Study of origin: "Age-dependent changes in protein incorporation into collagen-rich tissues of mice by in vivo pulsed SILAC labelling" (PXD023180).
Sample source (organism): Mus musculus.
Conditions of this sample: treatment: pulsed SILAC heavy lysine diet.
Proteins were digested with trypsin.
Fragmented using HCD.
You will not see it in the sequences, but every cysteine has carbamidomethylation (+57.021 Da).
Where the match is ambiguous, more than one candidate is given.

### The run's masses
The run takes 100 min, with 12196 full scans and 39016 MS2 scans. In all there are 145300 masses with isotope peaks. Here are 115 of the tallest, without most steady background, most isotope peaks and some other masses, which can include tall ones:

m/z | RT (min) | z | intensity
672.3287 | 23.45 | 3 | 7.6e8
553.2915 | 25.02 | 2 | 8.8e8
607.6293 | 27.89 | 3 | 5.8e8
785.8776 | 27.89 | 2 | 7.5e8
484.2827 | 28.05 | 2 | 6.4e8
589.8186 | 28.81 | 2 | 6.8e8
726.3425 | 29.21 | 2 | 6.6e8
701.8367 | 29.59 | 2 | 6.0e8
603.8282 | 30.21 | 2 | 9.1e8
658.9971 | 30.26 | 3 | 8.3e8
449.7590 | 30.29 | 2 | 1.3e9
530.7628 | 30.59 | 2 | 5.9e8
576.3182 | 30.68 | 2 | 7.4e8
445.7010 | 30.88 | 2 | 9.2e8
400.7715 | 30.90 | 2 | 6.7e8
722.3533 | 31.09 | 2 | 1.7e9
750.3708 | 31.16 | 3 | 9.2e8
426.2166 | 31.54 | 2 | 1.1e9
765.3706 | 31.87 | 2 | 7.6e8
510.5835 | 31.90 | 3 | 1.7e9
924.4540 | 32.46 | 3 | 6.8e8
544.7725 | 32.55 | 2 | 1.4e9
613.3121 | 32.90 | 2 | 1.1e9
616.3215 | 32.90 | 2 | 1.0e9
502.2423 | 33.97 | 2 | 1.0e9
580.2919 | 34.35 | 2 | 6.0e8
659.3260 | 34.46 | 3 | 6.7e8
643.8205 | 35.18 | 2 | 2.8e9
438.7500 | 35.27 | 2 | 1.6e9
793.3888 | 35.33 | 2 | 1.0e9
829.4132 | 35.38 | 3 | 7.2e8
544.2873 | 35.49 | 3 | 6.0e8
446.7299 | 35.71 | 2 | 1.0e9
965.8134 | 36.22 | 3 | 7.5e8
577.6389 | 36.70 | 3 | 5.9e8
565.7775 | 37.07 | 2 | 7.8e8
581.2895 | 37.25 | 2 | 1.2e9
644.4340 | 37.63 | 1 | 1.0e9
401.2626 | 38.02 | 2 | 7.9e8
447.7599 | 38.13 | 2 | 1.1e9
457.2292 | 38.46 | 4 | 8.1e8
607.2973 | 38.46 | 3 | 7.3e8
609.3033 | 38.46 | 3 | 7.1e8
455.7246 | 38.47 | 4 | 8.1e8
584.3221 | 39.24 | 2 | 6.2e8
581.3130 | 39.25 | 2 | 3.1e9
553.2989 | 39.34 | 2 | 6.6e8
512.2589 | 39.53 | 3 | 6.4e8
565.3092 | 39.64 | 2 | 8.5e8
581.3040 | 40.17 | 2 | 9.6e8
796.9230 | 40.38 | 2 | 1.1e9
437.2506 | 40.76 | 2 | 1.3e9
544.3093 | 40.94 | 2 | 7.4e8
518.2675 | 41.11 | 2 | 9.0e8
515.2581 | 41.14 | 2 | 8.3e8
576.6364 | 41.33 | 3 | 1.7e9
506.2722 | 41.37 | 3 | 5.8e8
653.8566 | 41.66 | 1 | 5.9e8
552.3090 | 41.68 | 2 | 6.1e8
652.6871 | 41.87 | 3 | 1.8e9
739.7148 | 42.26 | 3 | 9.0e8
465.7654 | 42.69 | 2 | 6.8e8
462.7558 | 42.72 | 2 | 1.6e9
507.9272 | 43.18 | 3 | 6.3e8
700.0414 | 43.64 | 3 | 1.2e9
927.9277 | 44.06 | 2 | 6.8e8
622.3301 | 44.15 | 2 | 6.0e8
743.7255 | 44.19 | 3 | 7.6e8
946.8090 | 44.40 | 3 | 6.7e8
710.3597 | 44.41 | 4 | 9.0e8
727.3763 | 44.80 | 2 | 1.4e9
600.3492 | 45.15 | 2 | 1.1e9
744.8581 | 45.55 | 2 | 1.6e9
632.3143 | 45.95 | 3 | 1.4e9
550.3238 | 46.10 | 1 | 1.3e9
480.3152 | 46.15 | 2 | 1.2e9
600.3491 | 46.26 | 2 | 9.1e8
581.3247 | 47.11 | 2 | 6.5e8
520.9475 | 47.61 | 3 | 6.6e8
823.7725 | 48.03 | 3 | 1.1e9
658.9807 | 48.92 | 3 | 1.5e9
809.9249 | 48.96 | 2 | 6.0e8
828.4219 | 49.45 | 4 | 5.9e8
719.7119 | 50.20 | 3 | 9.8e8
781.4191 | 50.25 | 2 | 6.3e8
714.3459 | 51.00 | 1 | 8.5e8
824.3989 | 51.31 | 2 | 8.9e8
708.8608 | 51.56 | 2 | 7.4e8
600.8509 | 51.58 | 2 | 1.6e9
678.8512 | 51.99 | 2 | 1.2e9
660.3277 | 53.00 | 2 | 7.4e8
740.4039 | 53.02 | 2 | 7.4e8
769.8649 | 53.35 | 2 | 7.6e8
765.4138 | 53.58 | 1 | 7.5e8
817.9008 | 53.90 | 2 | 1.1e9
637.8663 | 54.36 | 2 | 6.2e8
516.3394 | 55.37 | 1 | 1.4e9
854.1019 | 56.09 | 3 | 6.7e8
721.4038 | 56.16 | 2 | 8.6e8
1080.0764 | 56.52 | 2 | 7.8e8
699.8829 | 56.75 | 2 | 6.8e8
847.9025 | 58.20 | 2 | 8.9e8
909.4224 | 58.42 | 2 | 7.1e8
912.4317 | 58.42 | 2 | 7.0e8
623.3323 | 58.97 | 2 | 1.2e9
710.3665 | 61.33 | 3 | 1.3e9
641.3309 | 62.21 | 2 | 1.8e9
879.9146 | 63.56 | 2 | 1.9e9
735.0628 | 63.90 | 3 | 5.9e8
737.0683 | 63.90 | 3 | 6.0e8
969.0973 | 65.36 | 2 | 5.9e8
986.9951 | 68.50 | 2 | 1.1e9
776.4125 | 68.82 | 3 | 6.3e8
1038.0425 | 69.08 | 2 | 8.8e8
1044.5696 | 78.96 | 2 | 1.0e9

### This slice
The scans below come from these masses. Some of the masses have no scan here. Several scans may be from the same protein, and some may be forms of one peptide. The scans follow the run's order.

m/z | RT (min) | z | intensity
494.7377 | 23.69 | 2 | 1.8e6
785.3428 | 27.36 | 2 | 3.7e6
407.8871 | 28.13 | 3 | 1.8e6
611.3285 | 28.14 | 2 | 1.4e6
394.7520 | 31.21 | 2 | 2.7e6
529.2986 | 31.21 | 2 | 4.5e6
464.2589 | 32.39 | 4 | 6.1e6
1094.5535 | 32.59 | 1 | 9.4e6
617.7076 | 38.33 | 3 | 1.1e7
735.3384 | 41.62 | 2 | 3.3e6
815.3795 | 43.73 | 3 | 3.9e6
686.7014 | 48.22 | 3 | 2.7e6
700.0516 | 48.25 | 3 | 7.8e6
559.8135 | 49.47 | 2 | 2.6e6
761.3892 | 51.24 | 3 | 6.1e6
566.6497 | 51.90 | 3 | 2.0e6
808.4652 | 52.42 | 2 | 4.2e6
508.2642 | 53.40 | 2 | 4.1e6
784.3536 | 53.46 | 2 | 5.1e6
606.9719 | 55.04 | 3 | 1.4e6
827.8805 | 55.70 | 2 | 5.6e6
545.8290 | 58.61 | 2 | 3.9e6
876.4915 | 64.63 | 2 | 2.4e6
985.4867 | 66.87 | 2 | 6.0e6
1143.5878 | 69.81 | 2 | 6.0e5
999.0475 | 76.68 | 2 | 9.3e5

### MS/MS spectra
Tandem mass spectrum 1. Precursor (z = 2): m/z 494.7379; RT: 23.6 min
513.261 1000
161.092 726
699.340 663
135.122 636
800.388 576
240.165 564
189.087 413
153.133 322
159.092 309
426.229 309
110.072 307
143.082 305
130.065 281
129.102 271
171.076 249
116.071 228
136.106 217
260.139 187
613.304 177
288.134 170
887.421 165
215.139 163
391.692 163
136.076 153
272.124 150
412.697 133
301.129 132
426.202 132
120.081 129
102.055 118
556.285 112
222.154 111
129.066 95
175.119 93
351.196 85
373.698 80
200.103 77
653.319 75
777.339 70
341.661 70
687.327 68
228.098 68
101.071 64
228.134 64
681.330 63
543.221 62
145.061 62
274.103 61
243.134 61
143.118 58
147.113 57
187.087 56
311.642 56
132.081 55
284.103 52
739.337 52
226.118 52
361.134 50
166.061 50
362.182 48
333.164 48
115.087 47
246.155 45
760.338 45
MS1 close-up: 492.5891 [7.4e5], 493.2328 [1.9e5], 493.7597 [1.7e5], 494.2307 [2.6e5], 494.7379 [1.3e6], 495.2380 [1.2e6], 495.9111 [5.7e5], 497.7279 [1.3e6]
Candidate: TSTWSGESK[Label:13C(6)] - secure, 99%
Fragment assignments:
y(5) 513.261
a(2) 161.092
y(6) 699.340
y(1)-H2O 135.122
y(7) 800.388
y(2) 240.165
b(2) 189.087
y(1) 153.133
imm W 159.092
y(4) 426.229
b(2)-H2O 171.076
y(1)-NH3 136.106
int(TW-CO) 260.139
int(TW) 288.134
y(8) 887.421
y(7)-H2O^2+ 391.692
b(3)-H2O 272.124
imm E 102.055
y(2)-H2O 222.154
y(3)-H2O 351.196
y(6)-NH3^2+ 341.661
y(6)-H2O 681.330
int(SG) 145.061
int(SGE) 274.103
int(SGES) 361.134

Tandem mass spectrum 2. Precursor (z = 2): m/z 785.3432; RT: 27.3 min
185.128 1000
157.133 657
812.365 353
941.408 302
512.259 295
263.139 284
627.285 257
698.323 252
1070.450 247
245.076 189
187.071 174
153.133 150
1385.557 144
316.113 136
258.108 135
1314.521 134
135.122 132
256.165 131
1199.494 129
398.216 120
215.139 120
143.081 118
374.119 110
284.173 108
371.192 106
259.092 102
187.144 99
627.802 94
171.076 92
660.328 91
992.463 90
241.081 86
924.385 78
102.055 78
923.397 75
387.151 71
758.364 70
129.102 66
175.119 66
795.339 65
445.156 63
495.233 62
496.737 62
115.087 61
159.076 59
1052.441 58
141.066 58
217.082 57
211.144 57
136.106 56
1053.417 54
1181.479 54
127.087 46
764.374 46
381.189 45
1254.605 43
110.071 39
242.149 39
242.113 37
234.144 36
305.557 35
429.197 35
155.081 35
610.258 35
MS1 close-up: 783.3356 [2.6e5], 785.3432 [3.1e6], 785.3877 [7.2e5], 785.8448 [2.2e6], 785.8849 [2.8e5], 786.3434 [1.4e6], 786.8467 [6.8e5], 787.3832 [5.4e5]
Candidate: LAADEEENADNNMK[Label:13C(6)] - secure, 99%
Fragment assignments:
b(2) 185.128
a(2) 157.133
y(7) 812.365
y(8) 941.408
y(4) 512.259
y(5) 627.285
y(6) 698.323
y(9) 1070.450
int(DE) 245.076
int(AD) 187.071
y(1) 153.133
y(12) 1385.557
int(ADE) 316.113
int(AAD) 258.108
y(11) 1314.521
y(1)-H2O 135.122
b(3) 256.165
y(10) 1199.494
y(3) 398.216
int(AA) 143.081
int(DEE) 374.119
y(2) 284.173
b(4) 371.192
int(EE) 259.092
int(EE-H2O) 241.081
y(8)-NH3 924.385
imm E 102.055
y(8)-H2O 923.397
int(AADE) 387.151
y(7)-NH3 795.339
int(ADEE) 445.156
y(4)-NH3 495.233
int(AA-CO) 115.087
int(AD-CO) 159.076
y(9)-H2O 1052.441
int(DE-CO) 217.082
y(1)-NH3 136.106
y(9)-NH3 1053.417
y(10)-H2O 1181.479
y(3)-NH3 381.189
y(5)-NH3 610.258

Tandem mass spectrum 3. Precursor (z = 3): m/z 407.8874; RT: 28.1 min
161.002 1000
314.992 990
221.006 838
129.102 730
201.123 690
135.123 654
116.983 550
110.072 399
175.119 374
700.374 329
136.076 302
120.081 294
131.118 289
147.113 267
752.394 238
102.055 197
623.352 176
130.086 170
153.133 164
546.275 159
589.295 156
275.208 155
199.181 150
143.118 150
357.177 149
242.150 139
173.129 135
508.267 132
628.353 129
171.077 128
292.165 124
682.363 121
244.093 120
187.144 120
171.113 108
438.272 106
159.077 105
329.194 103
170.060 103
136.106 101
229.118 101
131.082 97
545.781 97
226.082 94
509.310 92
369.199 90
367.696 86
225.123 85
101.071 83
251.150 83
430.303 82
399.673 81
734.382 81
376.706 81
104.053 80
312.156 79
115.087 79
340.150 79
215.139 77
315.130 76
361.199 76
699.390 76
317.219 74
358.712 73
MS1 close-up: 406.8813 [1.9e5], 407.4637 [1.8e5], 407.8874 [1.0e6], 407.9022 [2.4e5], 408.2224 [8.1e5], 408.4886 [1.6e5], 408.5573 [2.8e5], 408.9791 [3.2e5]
Candidate: LQDIENAYKK - secure, 99%
Fragment assignments:
y(1)-H2O 129.102
imm Y 136.076
y(1) 147.113
y(6) 752.394
imm E 102.055
y(5) 623.352
y(1)-NH3 130.086
y(9)-NH3^2+ 546.275
y(2) 275.208
b(3) 357.177
b(2) 242.150
y(3) 438.272
y(9)-H2O^2+ 545.781
y(4) 509.310
y(6)-H2O^2+ 367.696
b(2)-NH3 225.123
imm Q 101.071
y(6)-H2O 734.382
b(3)-NH3 340.150

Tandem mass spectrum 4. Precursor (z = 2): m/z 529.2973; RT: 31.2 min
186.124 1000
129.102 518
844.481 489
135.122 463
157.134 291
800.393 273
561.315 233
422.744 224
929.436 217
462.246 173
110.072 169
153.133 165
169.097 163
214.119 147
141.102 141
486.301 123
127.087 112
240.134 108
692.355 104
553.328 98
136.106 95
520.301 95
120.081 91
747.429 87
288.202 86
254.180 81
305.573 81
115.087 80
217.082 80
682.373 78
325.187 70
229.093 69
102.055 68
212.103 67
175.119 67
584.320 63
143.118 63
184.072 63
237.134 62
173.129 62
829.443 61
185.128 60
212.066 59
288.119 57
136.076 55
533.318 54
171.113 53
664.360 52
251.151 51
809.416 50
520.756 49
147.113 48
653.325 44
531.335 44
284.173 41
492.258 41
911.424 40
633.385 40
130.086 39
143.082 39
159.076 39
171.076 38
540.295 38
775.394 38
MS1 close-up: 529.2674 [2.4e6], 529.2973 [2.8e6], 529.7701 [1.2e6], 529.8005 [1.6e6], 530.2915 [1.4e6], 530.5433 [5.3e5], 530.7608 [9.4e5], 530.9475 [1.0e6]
Candidate: NVPNLHVMK[Label:13C(6)] - secure, 99%
Fragment assignments:
a(2) 186.124
y(7) 844.481
y(1)-H2O 135.122
int(PNLHV) 561.315
y(7)^2+ 422.744
int(PNLH) 462.246
imm H 110.072
y(1) 153.133
b(2) 214.119
int(PNLHVM) 692.355
y(1)-NH3 136.106
y(4) 520.301
y(6) 747.429
int(PNL) 325.187
y(2) 284.173
y(5) 633.385

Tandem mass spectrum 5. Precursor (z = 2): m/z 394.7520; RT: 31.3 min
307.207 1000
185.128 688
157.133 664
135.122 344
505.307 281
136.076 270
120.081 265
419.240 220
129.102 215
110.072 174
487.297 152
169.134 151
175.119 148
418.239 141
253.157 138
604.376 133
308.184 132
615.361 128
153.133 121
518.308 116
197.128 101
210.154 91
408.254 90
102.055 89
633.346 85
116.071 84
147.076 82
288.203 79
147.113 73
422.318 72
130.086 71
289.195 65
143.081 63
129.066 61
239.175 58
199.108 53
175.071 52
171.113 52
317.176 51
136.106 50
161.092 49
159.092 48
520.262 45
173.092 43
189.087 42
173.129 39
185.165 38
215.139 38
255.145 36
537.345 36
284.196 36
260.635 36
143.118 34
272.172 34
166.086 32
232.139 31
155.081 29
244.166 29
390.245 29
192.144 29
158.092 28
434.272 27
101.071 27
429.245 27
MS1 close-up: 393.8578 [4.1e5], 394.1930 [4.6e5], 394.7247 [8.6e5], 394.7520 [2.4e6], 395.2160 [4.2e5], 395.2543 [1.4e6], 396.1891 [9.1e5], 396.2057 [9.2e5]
Candidate: ALVPTPGK[Label:13C(6)] - secure, 99%
Fragment assignments:
y(3) 307.207
b(2) 185.128
a(2) 157.133
y(1)-H2O 135.122
y(5) 505.307
y(5)-H2O 487.297
int(VP-CO) 169.134
y(5)^2+ 253.157
y(6) 604.376
y(1) 153.133
int(VP) 197.128
y(2) 210.154
y(4) 408.254
y(3)-H2O 289.195
int(PT) 199.108
int(PT-CO) 171.113
y(1)-NH3 136.106
b(3) 284.196
int(PG) 155.081
y(4)-H2O 390.245
y(2)-H2O 192.144

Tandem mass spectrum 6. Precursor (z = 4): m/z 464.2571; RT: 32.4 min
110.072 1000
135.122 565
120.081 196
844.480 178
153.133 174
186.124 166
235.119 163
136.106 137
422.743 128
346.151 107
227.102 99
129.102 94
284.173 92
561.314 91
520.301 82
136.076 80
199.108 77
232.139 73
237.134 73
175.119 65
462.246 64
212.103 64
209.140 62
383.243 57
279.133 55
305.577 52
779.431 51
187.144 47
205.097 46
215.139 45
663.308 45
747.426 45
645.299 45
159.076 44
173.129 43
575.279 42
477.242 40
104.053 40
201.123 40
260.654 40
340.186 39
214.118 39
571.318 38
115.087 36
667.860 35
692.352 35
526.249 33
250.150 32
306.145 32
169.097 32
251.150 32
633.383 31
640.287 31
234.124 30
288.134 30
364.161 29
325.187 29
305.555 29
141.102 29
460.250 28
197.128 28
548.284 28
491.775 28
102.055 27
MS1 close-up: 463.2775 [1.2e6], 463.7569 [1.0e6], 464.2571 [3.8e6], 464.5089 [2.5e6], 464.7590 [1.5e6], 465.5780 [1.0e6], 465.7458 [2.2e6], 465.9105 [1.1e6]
Against scan 4, the neutral mass is about 796.42 Da heavier. Shared peaks include that scan's y(1), y(2), y(4), y(5), y(6), y(7) and y(7)^2+.
Candidate: HPELADK[Label:13C(6)]NVPNLHVMK[Label:13C(6)] - secure, 99%
Fragment assignments:
imm H 110.072
y(1)-H2O 135.122
y(7) 844.480
y(1) 153.133
int(NV-CO) 186.124
b(2) 235.119
y(1)-NH3 136.106
y(7)^2+ 422.743
b(3)-H2O 346.151
int(PE) 227.102
y(2) 284.173
int(PNLHV) 561.314
y(4) 520.301
int(PE-CO) 199.108
int(HV) 237.134
int(PNLH) 462.246
int(PN) 212.103
int(HV-CO) 209.140
y(3) 383.243
b(6) 663.308
y(6) 747.426
b(6)-H2O 645.299
b(4) 477.242
imm M 104.053
y(4)^2+ 260.654
int(PEL) 340.186
int(NV) 214.118
b(12)^2+ 667.860
int(PNLHVM) 692.352
int(PELAD) 526.249
int(DK[Label:13C(6)]) 250.150
int(LH) 251.150
y(5) 633.383
b(3) 364.161
int(PNL) 325.187
int(VP) 197.128
b(5) 548.284
imm E 102.055

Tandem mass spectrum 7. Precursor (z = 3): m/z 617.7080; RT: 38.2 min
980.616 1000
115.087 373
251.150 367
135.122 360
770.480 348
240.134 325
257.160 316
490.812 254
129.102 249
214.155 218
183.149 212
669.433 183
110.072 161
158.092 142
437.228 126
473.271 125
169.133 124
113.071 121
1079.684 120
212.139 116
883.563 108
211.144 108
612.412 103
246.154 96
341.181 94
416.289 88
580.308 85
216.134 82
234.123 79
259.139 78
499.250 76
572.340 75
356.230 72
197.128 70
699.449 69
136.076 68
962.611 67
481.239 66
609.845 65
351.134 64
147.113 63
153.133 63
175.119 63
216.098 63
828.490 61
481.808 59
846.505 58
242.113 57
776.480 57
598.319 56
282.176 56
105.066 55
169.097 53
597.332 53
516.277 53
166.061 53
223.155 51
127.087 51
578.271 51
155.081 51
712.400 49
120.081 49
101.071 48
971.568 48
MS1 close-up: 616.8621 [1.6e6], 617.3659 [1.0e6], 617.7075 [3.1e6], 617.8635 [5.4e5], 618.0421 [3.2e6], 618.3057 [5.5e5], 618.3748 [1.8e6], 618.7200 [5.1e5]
Candidate: unidentified

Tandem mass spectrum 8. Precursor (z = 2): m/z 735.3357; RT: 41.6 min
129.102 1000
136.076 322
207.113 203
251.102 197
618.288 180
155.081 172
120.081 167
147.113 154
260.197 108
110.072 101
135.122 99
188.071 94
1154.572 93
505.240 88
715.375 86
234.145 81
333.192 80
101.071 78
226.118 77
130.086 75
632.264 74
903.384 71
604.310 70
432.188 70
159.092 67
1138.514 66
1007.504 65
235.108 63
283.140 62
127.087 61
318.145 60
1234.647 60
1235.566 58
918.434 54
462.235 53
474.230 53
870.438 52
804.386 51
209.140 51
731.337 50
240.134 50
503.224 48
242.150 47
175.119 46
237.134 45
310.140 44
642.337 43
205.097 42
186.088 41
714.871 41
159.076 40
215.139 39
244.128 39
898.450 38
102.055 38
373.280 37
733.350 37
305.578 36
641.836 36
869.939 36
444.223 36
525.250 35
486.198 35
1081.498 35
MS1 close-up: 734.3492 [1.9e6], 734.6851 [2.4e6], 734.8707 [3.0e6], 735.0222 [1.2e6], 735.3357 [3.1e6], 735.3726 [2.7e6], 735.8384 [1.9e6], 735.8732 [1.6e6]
Candidate: YAPGYNAEVGDKW - secure, 99%
Fragment assignments:
imm Y 136.076
a(2) 207.113
y(11)^2+ 618.288
y(4) 505.240
y(2) 333.192
int(APG) 226.118
int(PGYNAE) 632.264
y(5) 604.310
int(PGYN) 432.188
imm W 159.092
y(10) 1138.514
b(2) 235.108
int(PGY) 318.145
y(11) 1235.566
y(8) 918.434
y(7) 804.386
int(PGYNA) 503.224
y(1) 205.097
imm E 102.055
y(6) 733.350
y(9) 1081.498

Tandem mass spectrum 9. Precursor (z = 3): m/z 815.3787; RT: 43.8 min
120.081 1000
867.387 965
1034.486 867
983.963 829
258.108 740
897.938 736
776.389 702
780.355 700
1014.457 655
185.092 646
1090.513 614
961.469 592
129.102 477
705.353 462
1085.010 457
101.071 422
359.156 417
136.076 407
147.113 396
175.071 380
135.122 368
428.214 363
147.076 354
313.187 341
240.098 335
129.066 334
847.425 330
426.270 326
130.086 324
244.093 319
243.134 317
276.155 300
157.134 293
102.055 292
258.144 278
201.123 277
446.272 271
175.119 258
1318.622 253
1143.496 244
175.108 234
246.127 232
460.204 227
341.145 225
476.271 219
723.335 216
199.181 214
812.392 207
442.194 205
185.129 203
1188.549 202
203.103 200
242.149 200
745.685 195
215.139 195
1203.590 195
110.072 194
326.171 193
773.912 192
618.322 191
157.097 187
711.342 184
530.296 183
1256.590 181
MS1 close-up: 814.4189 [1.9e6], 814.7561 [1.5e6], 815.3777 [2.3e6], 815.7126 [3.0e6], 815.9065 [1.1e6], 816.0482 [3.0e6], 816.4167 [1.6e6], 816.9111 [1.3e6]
Candidate: SSTTTGDGRPLDIEFSGSCSLEK - secure, 99%
Fragment assignments:
imm F 120.081
y(8) 867.387
y(19)^2+ 1034.486
y(18)^2+ 983.963
b(3)-H2O 258.108
y(16)^2+ 897.938
y(7) 780.355
y(9) 1014.457
int(TT-H2O) 185.092
y(1)-H2O 129.102
b(4)-H2O 359.156
y(1) 147.113
b(2) 175.071
a(2) 147.076
y(1)-NH3 130.086
int(IE) 243.134
y(2) 276.155
imm E 102.055
y(2)-H2O 258.144
int(SL) 201.123
y(10) 1143.496
int(TT-CO) 175.108
b(5)-H2O 460.204
y(4) 476.271
y(6) 723.335
b(12) 1188.549
int(TT) 203.103
int(IE-CO) 215.139
int(PLD) 326.171
y(11) 1256.590

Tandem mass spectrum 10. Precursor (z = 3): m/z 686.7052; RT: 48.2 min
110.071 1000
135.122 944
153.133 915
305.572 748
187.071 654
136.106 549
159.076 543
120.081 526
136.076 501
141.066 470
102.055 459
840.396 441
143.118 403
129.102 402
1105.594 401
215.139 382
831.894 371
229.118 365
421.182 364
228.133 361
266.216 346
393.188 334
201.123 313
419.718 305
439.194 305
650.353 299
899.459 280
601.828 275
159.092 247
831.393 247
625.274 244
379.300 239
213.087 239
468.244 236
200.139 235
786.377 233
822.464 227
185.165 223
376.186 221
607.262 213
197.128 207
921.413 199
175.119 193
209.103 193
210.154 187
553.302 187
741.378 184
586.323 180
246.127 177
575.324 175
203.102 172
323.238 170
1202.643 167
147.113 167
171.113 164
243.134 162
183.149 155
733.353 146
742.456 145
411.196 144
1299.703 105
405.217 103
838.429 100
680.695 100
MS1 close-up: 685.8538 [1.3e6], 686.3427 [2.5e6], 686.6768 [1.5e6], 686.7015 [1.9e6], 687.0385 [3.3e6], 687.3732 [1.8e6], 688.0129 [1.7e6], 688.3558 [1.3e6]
Candidate: ETAHWK[Label:13C(6)]PPPWNDVDILK[Label:13C(6)] - probable, 90%
Fragment assignments:
imm H 110.071
y(1)-H2O 135.122
y(1) 153.133
y(1)-NH3 136.106
a(1) 102.055
b(14)^2+ 840.396
y(9) 1105.594
b(14)-H2O^2+ iso1 831.894
int(DI) 229.118
b(4)-H2O 421.182
y(2) 266.216
int(DI-CO) 201.123
b(7)-H2O^2+ 419.718
b(4) 439.194
y(11)^2+ 650.353
y(10)^2+ 601.828
imm W 159.092
b(14)-H2O^2+ 831.393
b(5) 625.274
y(3) 379.300
b(2)-H2O 213.087
b(8)-H2O^2+ 468.244
y(7) 822.464
b(5)-H2O 607.262
int(AH) 209.103
y(9)^2+ 553.302
b(6)-H2O 741.378
y(14)^3+ 586.323
a(2) 203.102
y(10) 1202.643
b(12)^2+ 733.353
a(4) 411.196
y(11) 1299.703
b(7)-H2O 838.429
prec-H2O^3+ 680.695

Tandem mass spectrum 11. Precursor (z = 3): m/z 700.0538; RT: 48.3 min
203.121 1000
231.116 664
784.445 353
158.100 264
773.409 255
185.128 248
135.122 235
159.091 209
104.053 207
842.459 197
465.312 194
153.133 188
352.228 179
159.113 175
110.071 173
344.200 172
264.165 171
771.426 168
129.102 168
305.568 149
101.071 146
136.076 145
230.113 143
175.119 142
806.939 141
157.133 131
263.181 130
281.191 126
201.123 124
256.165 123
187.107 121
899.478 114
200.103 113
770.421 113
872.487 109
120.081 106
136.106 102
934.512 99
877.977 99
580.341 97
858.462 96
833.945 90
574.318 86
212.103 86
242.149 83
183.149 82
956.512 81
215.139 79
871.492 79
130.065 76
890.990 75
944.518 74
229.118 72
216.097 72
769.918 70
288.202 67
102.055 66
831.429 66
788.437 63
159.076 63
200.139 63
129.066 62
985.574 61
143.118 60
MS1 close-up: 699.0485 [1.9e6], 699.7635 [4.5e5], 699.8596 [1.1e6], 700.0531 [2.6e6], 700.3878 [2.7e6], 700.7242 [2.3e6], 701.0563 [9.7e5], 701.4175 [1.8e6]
Candidate: MVLAAAGGVEHQQLLDLAQK[Label:13C(6)] - secure, 99%
Fragment assignments:
a(2) 203.121
b(2) 231.116
int(LA) 185.128
y(1)-H2O 135.122
imm M 104.053
y(16)^2+ 842.459
y(4) 465.312
y(1) 153.133
y(3) 352.228
imm H 110.071
b(3) 344.200
y(2)-NH3 264.165
y(14)^2+ 771.426
imm Q 101.071
y(15)^2+ 806.939
int(LA-CO) 157.133
y(2)-H2O 263.181
y(2) 281.191
int(VE-CO) 201.123
int(LAA) 256.165
int(AQ) 200.103
b(9) 770.421
y(1)-NH3 136.106
y(18)^2+ 934.512
y(17)^2+ 877.977
y(5) 580.341
y(16)-NH3^2+ 833.945
int(QL) 242.149
int(VE) 229.118
imm E 102.055
int(AG) 129.066

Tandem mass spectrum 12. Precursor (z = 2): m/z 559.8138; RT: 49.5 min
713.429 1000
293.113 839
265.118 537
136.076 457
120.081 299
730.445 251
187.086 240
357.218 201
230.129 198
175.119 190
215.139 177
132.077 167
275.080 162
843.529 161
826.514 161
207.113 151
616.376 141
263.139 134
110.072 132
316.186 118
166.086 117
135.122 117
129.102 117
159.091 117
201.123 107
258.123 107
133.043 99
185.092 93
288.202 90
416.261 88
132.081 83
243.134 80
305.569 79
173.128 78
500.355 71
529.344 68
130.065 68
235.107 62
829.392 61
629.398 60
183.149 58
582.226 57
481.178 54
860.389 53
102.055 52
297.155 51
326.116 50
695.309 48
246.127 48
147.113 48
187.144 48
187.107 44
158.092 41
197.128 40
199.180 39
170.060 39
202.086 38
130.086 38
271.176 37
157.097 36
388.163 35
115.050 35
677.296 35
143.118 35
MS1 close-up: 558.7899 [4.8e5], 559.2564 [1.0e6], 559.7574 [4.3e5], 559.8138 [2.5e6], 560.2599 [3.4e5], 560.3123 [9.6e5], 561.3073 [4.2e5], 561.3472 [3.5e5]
Candidate: YEIPSIGAIR - secure, 99%
Fragment assignments:
y(7) 713.429
b(2) 293.113
a(2) 265.118
imm Y 136.076
y(7)^2+ 357.218
y(1) 175.119
int(EI-CO) 215.139
y(8) 826.514
y(6) 616.376
int(SI) 201.123
int(PS) 185.092
y(2) 288.202
y(4) 416.261
int(EI) 243.134
int(SI-CO) 173.128
y(5) 529.344
imm E 102.055
y(1)-NH3 158.092
y(2)-NH3 271.176
int(PS-CO) 157.097

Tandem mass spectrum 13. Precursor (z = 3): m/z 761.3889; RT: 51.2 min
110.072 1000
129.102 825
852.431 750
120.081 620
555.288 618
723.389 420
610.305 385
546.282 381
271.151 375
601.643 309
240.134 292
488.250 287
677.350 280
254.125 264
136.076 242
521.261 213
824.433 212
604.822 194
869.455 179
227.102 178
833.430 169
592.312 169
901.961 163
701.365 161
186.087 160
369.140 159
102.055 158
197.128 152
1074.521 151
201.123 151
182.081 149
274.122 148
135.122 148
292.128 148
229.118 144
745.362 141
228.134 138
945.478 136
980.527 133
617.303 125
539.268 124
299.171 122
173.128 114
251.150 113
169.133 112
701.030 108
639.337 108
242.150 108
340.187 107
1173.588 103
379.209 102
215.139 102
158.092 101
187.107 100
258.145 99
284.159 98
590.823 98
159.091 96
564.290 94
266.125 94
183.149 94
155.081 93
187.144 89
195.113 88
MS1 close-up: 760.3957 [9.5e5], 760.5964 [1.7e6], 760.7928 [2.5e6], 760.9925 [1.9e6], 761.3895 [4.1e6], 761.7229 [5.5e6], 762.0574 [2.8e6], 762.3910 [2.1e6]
Candidate: NRPGNALEKEVESIGAHLNAY - secure, 99%
Fragment assignments:
imm H 110.072
b(8) 852.431
b(10)^2+ 555.288
b(7) 723.389
b(6) 610.305
b(10)-H2O^2+ 546.282
b(2) 271.151
int(EK-H2O) 240.134
b(2)-NH3 254.125
imm Y 136.076
b(5)-H2O 521.261
b(16)-H2O^2+ 824.433
b(11)^2+ 604.822
b(16)^2+ 833.430
b(17)^2+ 901.961
int(NA) 186.087
imm E 102.055
y(10) 1074.521
int(SI) 201.123
y(1) 182.081
int(EV) 229.118
y(7) 745.362
int(LN) 228.134
y(9) 945.478
b(9) 980.527
y(5) 617.303
b(5) 539.268
int(NAL) 299.171
int(SI-CO) 173.128
int(HL) 251.150
int(IGA) 242.150
y(11) 1173.588
int(IGAH) 379.209
int(NA-CO) 158.092
int(EK) 258.145
int(GAH) 266.125
int(PG) 155.081

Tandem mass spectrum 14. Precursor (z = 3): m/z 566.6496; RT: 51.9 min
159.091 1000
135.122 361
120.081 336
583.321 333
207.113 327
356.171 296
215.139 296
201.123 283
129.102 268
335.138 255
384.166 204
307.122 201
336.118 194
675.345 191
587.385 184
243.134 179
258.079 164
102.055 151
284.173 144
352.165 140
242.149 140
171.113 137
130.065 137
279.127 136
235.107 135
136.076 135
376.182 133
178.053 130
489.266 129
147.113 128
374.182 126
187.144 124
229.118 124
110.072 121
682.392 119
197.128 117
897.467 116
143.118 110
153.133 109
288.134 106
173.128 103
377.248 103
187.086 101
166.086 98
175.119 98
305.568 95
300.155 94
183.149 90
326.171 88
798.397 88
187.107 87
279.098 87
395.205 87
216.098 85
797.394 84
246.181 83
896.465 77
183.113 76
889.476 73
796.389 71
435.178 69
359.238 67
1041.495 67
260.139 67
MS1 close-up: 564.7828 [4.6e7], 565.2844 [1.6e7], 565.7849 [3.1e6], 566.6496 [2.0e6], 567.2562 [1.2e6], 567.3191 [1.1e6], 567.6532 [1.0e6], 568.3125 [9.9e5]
Candidate: K[Label:13C(6)]LEPIWNEVGLEMK[Label:13C(6)] - secure, 99%
Fragment assignments:
imm W 159.091
y(1)-H2O 135.122
y(5) 583.321
y(3)^2+ 207.113
b(5) 587.385
imm E 102.055
y(2) 284.173
y(6) 682.392
y(1) 153.133
b(3) 377.248
int(GLE) 300.155
y(3)-H2O 395.205
b(3)-H2O 359.238

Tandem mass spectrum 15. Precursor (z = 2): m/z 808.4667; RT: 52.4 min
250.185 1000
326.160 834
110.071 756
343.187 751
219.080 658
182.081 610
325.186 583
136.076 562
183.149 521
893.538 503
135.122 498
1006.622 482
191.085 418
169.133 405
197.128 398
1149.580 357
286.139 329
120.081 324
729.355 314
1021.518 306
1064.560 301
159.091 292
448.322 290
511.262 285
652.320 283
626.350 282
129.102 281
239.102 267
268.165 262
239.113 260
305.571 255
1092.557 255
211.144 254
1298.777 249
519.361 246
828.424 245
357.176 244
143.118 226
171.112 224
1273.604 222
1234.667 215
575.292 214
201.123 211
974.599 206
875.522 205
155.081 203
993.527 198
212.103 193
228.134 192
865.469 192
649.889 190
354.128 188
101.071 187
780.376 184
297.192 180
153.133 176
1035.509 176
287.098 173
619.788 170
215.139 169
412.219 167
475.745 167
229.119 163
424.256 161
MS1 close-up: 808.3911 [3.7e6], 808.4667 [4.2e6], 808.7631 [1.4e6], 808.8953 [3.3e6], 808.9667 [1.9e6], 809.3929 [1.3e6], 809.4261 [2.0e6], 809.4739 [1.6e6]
Candidate: SMVPVQVQLDAPVVK[Label:13C(6)] - favoured, 80%
Fragment assignments:
b(2) 219.080
y(1)-H2O 135.122
a(2) 191.085
y(4) 448.322
y(12) 1298.777
y(5) 519.361
y(9) 974.599
y(8) 875.522
y(12)^2+ 649.889
imm Q 101.071
y(1) 153.133

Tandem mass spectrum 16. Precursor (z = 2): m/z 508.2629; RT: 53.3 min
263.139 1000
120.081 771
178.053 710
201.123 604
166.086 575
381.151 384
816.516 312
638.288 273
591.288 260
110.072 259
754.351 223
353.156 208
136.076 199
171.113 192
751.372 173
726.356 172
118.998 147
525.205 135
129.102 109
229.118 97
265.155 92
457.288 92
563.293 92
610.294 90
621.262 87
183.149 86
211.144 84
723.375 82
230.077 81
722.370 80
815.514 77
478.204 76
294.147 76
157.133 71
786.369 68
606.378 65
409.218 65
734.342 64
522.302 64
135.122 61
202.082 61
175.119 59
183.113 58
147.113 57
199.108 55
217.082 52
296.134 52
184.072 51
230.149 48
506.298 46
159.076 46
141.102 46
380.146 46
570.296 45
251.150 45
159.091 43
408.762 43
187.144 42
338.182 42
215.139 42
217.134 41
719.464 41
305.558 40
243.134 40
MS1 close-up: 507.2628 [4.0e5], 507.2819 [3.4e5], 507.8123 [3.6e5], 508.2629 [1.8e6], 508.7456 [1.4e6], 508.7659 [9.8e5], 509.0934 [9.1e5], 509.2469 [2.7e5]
Candidate: NDASHLLVF - secure, 99%
Fragment assignments:
imm F 120.081
y(1) 166.086
b(6) 638.288
imm H 110.072
b(7) 751.372
b(5) 525.205
y(2) 265.155
a(6) 610.294
b(6)-NH3 621.262
a(7) 723.375
b(2) 230.077
int(ASHL) 409.218
b(7)-NH3 734.342
a(2) 202.082
int(ASH) 296.134
int(SHL) 338.182

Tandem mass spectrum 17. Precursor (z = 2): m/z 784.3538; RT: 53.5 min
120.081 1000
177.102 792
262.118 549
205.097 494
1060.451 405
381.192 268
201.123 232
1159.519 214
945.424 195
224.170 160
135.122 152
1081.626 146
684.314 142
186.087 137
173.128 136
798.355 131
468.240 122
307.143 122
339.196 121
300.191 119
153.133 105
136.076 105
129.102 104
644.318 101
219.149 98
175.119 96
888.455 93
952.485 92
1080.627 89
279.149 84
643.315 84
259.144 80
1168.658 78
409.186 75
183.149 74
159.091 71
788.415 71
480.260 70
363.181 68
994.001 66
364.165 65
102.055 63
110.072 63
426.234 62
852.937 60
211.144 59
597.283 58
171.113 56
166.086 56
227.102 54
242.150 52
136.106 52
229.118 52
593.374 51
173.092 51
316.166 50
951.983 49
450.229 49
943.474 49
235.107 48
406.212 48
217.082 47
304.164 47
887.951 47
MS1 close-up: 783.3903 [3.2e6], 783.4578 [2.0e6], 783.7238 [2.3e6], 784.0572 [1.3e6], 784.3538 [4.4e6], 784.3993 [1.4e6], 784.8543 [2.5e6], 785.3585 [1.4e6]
Candidate: GFGFVDFNSEEDAK[Label:13C(6)] - secure, 99%
Fragment assignments:
imm F 120.081
a(2) 177.102
b(3) 262.118
b(2) 205.097
y(9) 1060.451
a(4) 381.192
y(10) 1159.519
y(8) 945.424
y(2) 224.170
y(1)-H2O 135.122
y(6) 684.314
y(7) 798.355
y(4) 468.240
y(3) 339.196
y(1) 153.133
b(4) 409.186
imm E 102.055
y(5) 597.283
y(1)-NH3 136.106
y(4)-H2O 450.229
int(SE) 217.082
int(GFV) 304.164

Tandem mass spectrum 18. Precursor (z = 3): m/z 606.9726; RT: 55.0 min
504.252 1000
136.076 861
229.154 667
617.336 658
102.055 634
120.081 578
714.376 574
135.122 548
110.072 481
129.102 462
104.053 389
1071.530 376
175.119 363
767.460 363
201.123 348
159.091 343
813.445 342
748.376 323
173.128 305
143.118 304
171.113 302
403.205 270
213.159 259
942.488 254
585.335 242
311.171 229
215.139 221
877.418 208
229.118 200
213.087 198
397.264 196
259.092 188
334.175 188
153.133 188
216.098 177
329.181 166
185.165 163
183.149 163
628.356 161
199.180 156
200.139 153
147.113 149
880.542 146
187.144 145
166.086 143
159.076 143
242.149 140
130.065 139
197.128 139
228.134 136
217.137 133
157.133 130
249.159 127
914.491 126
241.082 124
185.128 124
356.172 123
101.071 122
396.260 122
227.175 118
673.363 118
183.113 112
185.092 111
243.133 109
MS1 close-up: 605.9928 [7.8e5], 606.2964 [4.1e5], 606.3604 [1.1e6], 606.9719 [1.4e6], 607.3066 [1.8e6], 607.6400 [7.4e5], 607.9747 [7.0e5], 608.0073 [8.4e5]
Candidate: SLRIDEVEEMLTNNR - secure, 99%
Fragment assignments:
y(4) 504.252
y(5) 617.336
imm E 102.055
b(6) 714.376
imm M 104.053
b(9) 1071.530
y(1) 175.119
b(2) 201.123
b(7) 813.445
y(6) 748.376
a(2) 173.128
y(3) 403.205
b(8) 942.488
b(5) 585.335
int(LTN-H2O) 311.171
y(7) 877.418
int(LTN) 329.181
a(8) 914.491
b(2)-H2O 183.113

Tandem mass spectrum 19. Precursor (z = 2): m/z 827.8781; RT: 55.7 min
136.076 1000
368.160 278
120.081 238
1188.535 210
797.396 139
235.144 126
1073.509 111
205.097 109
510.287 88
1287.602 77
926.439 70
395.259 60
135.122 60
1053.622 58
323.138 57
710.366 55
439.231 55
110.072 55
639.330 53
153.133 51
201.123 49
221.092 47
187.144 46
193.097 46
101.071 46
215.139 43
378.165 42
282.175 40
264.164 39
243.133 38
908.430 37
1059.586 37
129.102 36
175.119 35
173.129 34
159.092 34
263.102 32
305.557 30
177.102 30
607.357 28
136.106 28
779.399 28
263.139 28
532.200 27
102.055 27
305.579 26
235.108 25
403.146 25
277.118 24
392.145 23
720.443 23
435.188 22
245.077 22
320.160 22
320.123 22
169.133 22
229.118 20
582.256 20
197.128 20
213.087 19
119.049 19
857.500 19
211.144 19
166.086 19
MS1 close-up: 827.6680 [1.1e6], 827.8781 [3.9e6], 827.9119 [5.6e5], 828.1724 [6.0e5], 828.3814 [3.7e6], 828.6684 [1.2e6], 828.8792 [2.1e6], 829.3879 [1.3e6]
Candidate: FGYVDFESAEDLEK[Label:13C(6)] - probable, 90%
Fragment assignments:
imm Y 136.076
b(3) 368.160
imm F 120.081
y(10) 1188.535
y(7) 797.396
int(YV-CO) 235.144
y(9) 1073.509
b(2) 205.097
y(4) 510.287
y(11) 1287.602
y(8) 926.439
y(3) 395.259
y(1)-H2O 135.122
y(6) 710.366
y(5) 639.330
y(1) 153.133
int(DL-CO) 201.123
int(GY) 221.092
int(GY-CO) 193.097
int(LE-CO) 215.139
int(YVD) 378.165
y(2) 282.175
y(2)-H2O 264.164
int(LE) 243.133
y(8)-H2O 908.430
int(DF) 263.102
a(2) 177.102
y(1)-NH3 136.106
int(YV) 263.139
imm E 102.055
int(DF-CO) 235.108
int(SAED) 403.146
int(FE) 277.118
int(DFE) 392.145
int(GYVD) 435.188
int(ED) 245.077
int(GYV) 320.160
int(DL) 229.118
b(5) 582.256

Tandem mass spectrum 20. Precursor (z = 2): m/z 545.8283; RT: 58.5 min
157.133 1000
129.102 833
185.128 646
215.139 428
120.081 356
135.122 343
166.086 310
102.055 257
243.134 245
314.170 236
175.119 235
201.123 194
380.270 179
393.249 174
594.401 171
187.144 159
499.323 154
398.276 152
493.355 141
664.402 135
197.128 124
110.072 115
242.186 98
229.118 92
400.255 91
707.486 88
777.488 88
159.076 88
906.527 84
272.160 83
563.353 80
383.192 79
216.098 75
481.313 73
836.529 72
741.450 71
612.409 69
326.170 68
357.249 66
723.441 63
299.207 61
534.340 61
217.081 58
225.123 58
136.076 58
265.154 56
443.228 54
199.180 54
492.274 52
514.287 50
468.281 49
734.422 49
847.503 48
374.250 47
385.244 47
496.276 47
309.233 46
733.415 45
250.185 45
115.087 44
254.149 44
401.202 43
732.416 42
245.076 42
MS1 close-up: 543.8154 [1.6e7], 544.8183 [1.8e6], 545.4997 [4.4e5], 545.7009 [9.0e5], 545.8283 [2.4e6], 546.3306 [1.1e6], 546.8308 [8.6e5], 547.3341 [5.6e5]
Candidate: ALELTGLKVF - secure, 99%
Fragment assignments:
a(2) 157.133
b(2) 185.128
imm F 120.081
y(1) 166.086
imm E 102.055
b(3) 314.170
y(3) 393.249
int(GLKV) 398.276
y(6) 664.402
int(TGLK) 400.255
y(7) 777.488
y(8) 906.527
int(LTG) 272.160
y(5) 563.353
int(GLK) 299.207
y(2) 265.154
int(LTGL) 385.244
int(LTG-H2O) 254.149
int(ELTG) 401.202

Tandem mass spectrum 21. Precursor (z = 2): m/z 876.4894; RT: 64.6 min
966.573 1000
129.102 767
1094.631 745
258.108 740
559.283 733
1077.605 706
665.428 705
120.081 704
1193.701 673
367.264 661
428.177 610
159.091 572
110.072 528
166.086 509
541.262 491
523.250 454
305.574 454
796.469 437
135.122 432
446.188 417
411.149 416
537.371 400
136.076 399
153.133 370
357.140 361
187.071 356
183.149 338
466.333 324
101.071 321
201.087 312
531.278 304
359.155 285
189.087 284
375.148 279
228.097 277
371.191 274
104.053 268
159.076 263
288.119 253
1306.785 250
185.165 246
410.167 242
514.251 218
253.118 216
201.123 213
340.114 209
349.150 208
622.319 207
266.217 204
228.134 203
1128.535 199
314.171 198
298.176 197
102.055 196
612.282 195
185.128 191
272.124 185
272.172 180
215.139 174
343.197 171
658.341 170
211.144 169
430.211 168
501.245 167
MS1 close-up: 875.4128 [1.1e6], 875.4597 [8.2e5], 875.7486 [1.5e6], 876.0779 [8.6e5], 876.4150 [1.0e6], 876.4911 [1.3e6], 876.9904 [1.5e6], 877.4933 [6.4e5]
Candidate: STGEALVQGLMGAAVTLK[Label:13C(6)] - secure, 99%
Fragment assignments:
y(10) 966.573
y(11) 1094.631
int(GEA) 258.108
y(11)-NH3 1077.605
y(7) 665.428
y(12) 1193.701
y(3) 367.264
b(5)-H2O 428.177
b(6)-H2O 541.262
y(8) 796.469
y(1)-H2O 135.122
b(5) 446.188
y(5) 537.371
y(1) 153.133
b(4)-H2O 357.140
int(GE) 187.071
y(4) 466.333
imm Q 101.071
int(EA) 201.087
int(TGEA) 359.155
b(2) 189.087
b(4) 375.148
b(3)-H2O 228.097
int(GEAL) 371.191
imm M 104.053
int(TG) 159.076
int(TGE) 288.119
y(13) 1306.785
int(VT) 201.123
y(2) 266.217
int(VQ) 228.134
int(EAL) 314.171
imm E 102.055
int(AL) 185.128
int(TL) 215.139
int(AAVT) 343.197
b(7) 658.341
int(QGLM) 430.211

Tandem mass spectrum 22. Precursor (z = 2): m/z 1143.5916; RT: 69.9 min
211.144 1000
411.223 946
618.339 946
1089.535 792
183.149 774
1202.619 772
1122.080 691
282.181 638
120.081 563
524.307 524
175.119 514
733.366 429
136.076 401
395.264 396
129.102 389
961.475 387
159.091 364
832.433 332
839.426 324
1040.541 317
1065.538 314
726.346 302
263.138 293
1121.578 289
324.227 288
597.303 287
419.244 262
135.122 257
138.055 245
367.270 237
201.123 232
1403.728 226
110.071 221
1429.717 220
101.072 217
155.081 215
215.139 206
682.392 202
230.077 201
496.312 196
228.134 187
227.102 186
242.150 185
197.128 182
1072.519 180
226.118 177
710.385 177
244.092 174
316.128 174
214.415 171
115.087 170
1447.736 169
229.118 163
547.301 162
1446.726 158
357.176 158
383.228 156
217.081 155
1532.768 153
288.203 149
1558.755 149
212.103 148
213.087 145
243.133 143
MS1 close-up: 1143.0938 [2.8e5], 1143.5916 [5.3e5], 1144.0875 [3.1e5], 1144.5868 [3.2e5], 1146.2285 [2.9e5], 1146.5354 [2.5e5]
Candidate: IPLAEWESRIQEVDAQMLR with an M+2 precursor - secure, 98%
Fragment assignments:
b(2) 211.144
int(PLAE) 411.223
y(5) 618.339
y(9) 1089.535
a(2) 183.149
y(10) 1202.619
int(PLA) 282.181
b(5) 524.307
y(1) 175.119
y(6) 733.366
b(4) 395.264
y(8) 961.475
imm W 159.091
y(7) 832.433
b(7) 839.426
b(9)-NH3 1065.538
int(PLAEWE) 726.346
b(3) 324.227
int(PLAEW) 597.303
y(3) 419.244
a(4) 367.270
int(EV-CO) 201.123
imm Q 101.072
a(6) 682.392
a(5) 496.312
int(IQ) 242.150
b(6) 710.385
int(EW) 316.128
int(EV) 229.118
y(4) 547.301
int(QEV) 357.176
int(ES) 217.081
y(2) 288.203

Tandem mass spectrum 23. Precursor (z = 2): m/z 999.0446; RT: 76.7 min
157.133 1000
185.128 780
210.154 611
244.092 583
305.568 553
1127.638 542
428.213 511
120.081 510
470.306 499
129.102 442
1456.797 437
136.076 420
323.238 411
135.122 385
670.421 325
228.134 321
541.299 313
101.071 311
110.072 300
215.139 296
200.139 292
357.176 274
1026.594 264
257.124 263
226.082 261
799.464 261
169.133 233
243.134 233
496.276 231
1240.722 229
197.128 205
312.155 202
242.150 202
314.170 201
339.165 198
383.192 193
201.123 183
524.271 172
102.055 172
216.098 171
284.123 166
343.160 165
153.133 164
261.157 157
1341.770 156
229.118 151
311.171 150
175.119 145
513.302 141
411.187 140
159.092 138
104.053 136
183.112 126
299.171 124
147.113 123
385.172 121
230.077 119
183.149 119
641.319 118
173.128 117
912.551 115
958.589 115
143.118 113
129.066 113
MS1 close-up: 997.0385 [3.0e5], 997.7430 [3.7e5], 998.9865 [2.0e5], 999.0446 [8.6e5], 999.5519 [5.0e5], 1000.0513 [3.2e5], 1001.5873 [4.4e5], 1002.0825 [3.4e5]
Candidate: AIENIDTLTNLESLFLGK[Label:13C(6)] - secure, 99%
Fragment assignments:
a(2) 157.133
b(2) 185.128
y(2) 210.154
int(EN) 244.092
y(10) 1127.638
b(4) 428.213
imm F 120.081
y(4) 470.306
y(13) 1456.797
y(3) 323.238
y(1)-H2O 135.122
y(6) 670.421
int(NI) 228.134
b(5) 541.299
int(TL) 215.139
int(NI-CO) 200.139
int(IEN) 357.176
y(9) 1026.594
int(EN-H2O) 226.082
y(7) 799.464
int(IE) 243.134
y(11) 1240.722
int(TL-H2O) 197.128
b(3) 314.170
int(IEN-H2O) 339.165
int(SL) 201.123
b(5)-NH3 524.271
imm E 102.055
int(TN) 216.098
int(NID) 343.160
y(1) 153.133
int(LF) 261.157
y(12) 1341.770
int(ID) 229.118
a(5) 513.302
b(4)-NH3 411.187
int(SL-H2O) 183.112
int(SL-CO) 173.128
y(8) 912.551

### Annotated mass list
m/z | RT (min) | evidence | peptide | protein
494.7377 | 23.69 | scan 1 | TSTWSGESK[Label:13C(6)] | Ncl
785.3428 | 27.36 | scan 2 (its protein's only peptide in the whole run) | LAADEEENADNNMK[Label:13C(6)] | Tfrc (rests on one peptide)
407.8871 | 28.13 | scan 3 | LQDIENAYKK | Ndufa10
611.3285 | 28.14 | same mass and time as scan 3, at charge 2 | LQDIENAYKK | Ndufa10
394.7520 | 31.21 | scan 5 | ALVPTPGK[Label:13C(6)] | Ncl
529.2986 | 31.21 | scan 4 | NVPNLHVMK[Label:13C(6)] | Rps10
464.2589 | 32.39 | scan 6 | HPELADK[Label:13C(6)]NVPNLHVMK[Label:13C(6)] | Rps10
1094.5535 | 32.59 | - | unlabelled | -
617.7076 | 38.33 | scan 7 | unlabelled | -
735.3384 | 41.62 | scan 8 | YAPGYNAEVGDKW | Ndufa10
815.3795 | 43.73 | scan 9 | SSTTTGDGRPLDIEFSGSCSLEK | Ndufa10
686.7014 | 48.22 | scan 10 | ETAHWK[Label:13C(6)]PPPWNDVDILK[Label:13C(6)] | Ndufs2
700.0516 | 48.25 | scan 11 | MVLAAAGGVEHQQLLDLAQK[Label:13C(6)] | Uqcrc1
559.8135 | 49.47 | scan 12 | YEIPSIGAIR | Cacna2d1
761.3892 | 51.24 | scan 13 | NRPGNALEKEVESIGAHLNAY | Uqcrc1
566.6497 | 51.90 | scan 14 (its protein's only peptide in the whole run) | K[Label:13C(6)]LEPIWNEVGLEMK[Label:13C(6)] | Tmx3 (rests on one peptide)
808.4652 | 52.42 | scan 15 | SMVPVQVQLDAPVVK[Label:13C(6)] (uncertain) | Rcc1, if the peptide is right
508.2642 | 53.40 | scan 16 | NDASHLLVF | Itgb3
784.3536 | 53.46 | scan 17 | GFGFVDFNSEEDAK[Label:13C(6)] | Ncl
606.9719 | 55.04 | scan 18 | SLRIDEVEEMLTNNR | Ndufs2
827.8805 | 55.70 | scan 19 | FGYVDFESAEDLEK[Label:13C(6)] | Ncl
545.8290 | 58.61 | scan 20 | ALELTGLKVF | Ncl
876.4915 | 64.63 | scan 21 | STGEALVQGLMGAAVTLK[Label:13C(6)] | Coq9
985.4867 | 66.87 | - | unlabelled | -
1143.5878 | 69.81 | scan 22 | IPLAEWESRIQEVDAQMLR with an M+2 precursor | Uqcrc1
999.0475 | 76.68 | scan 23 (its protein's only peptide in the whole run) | AIENIDTLTNLESLFLGK[Label:13C(6)] | Ppp1r7 (rests on one peptide)

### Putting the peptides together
- Scans 1, 5, 17, 19 and 20: 5 peptides of Nucleolin (Ncl, P09405). These scans cover residues 117-124, 351-374, 479-487 and 608-621 of its 707 residues.
- Scans 3, 8 and 9: 3 peptides of NADH dehydrogenase [ubiquinone] 1 alpha subcomplex subunit 10, mitochondrial (Ndufa10, Q99LC3). These scans cover residues 94-116, 234-243 and 339-351 of its 355 residues.
- Scans 4 and 6: 2 peptides of Small ribosomal subunit protein eS10 (Rps10, P63325). These scans cover residues 32-47 of its 165 residues.
- Scans 10 and 18: 2 peptides of NADH dehydrogenase [ubiquinone] iron-sulfur protein 2, mitochondrial (Ndufs2, Q91WD5). These scans cover residues 57-73 and 252-266 of its 463 residues.
- Scans 11, 13 and 22: 3 peptides of Cytochrome b-c1 complex subunit 1, mitochondrial (Uqcrc1, Q9CZ13). These scans cover residues 103-123, 229-248 and 424-442 of its 480 residues.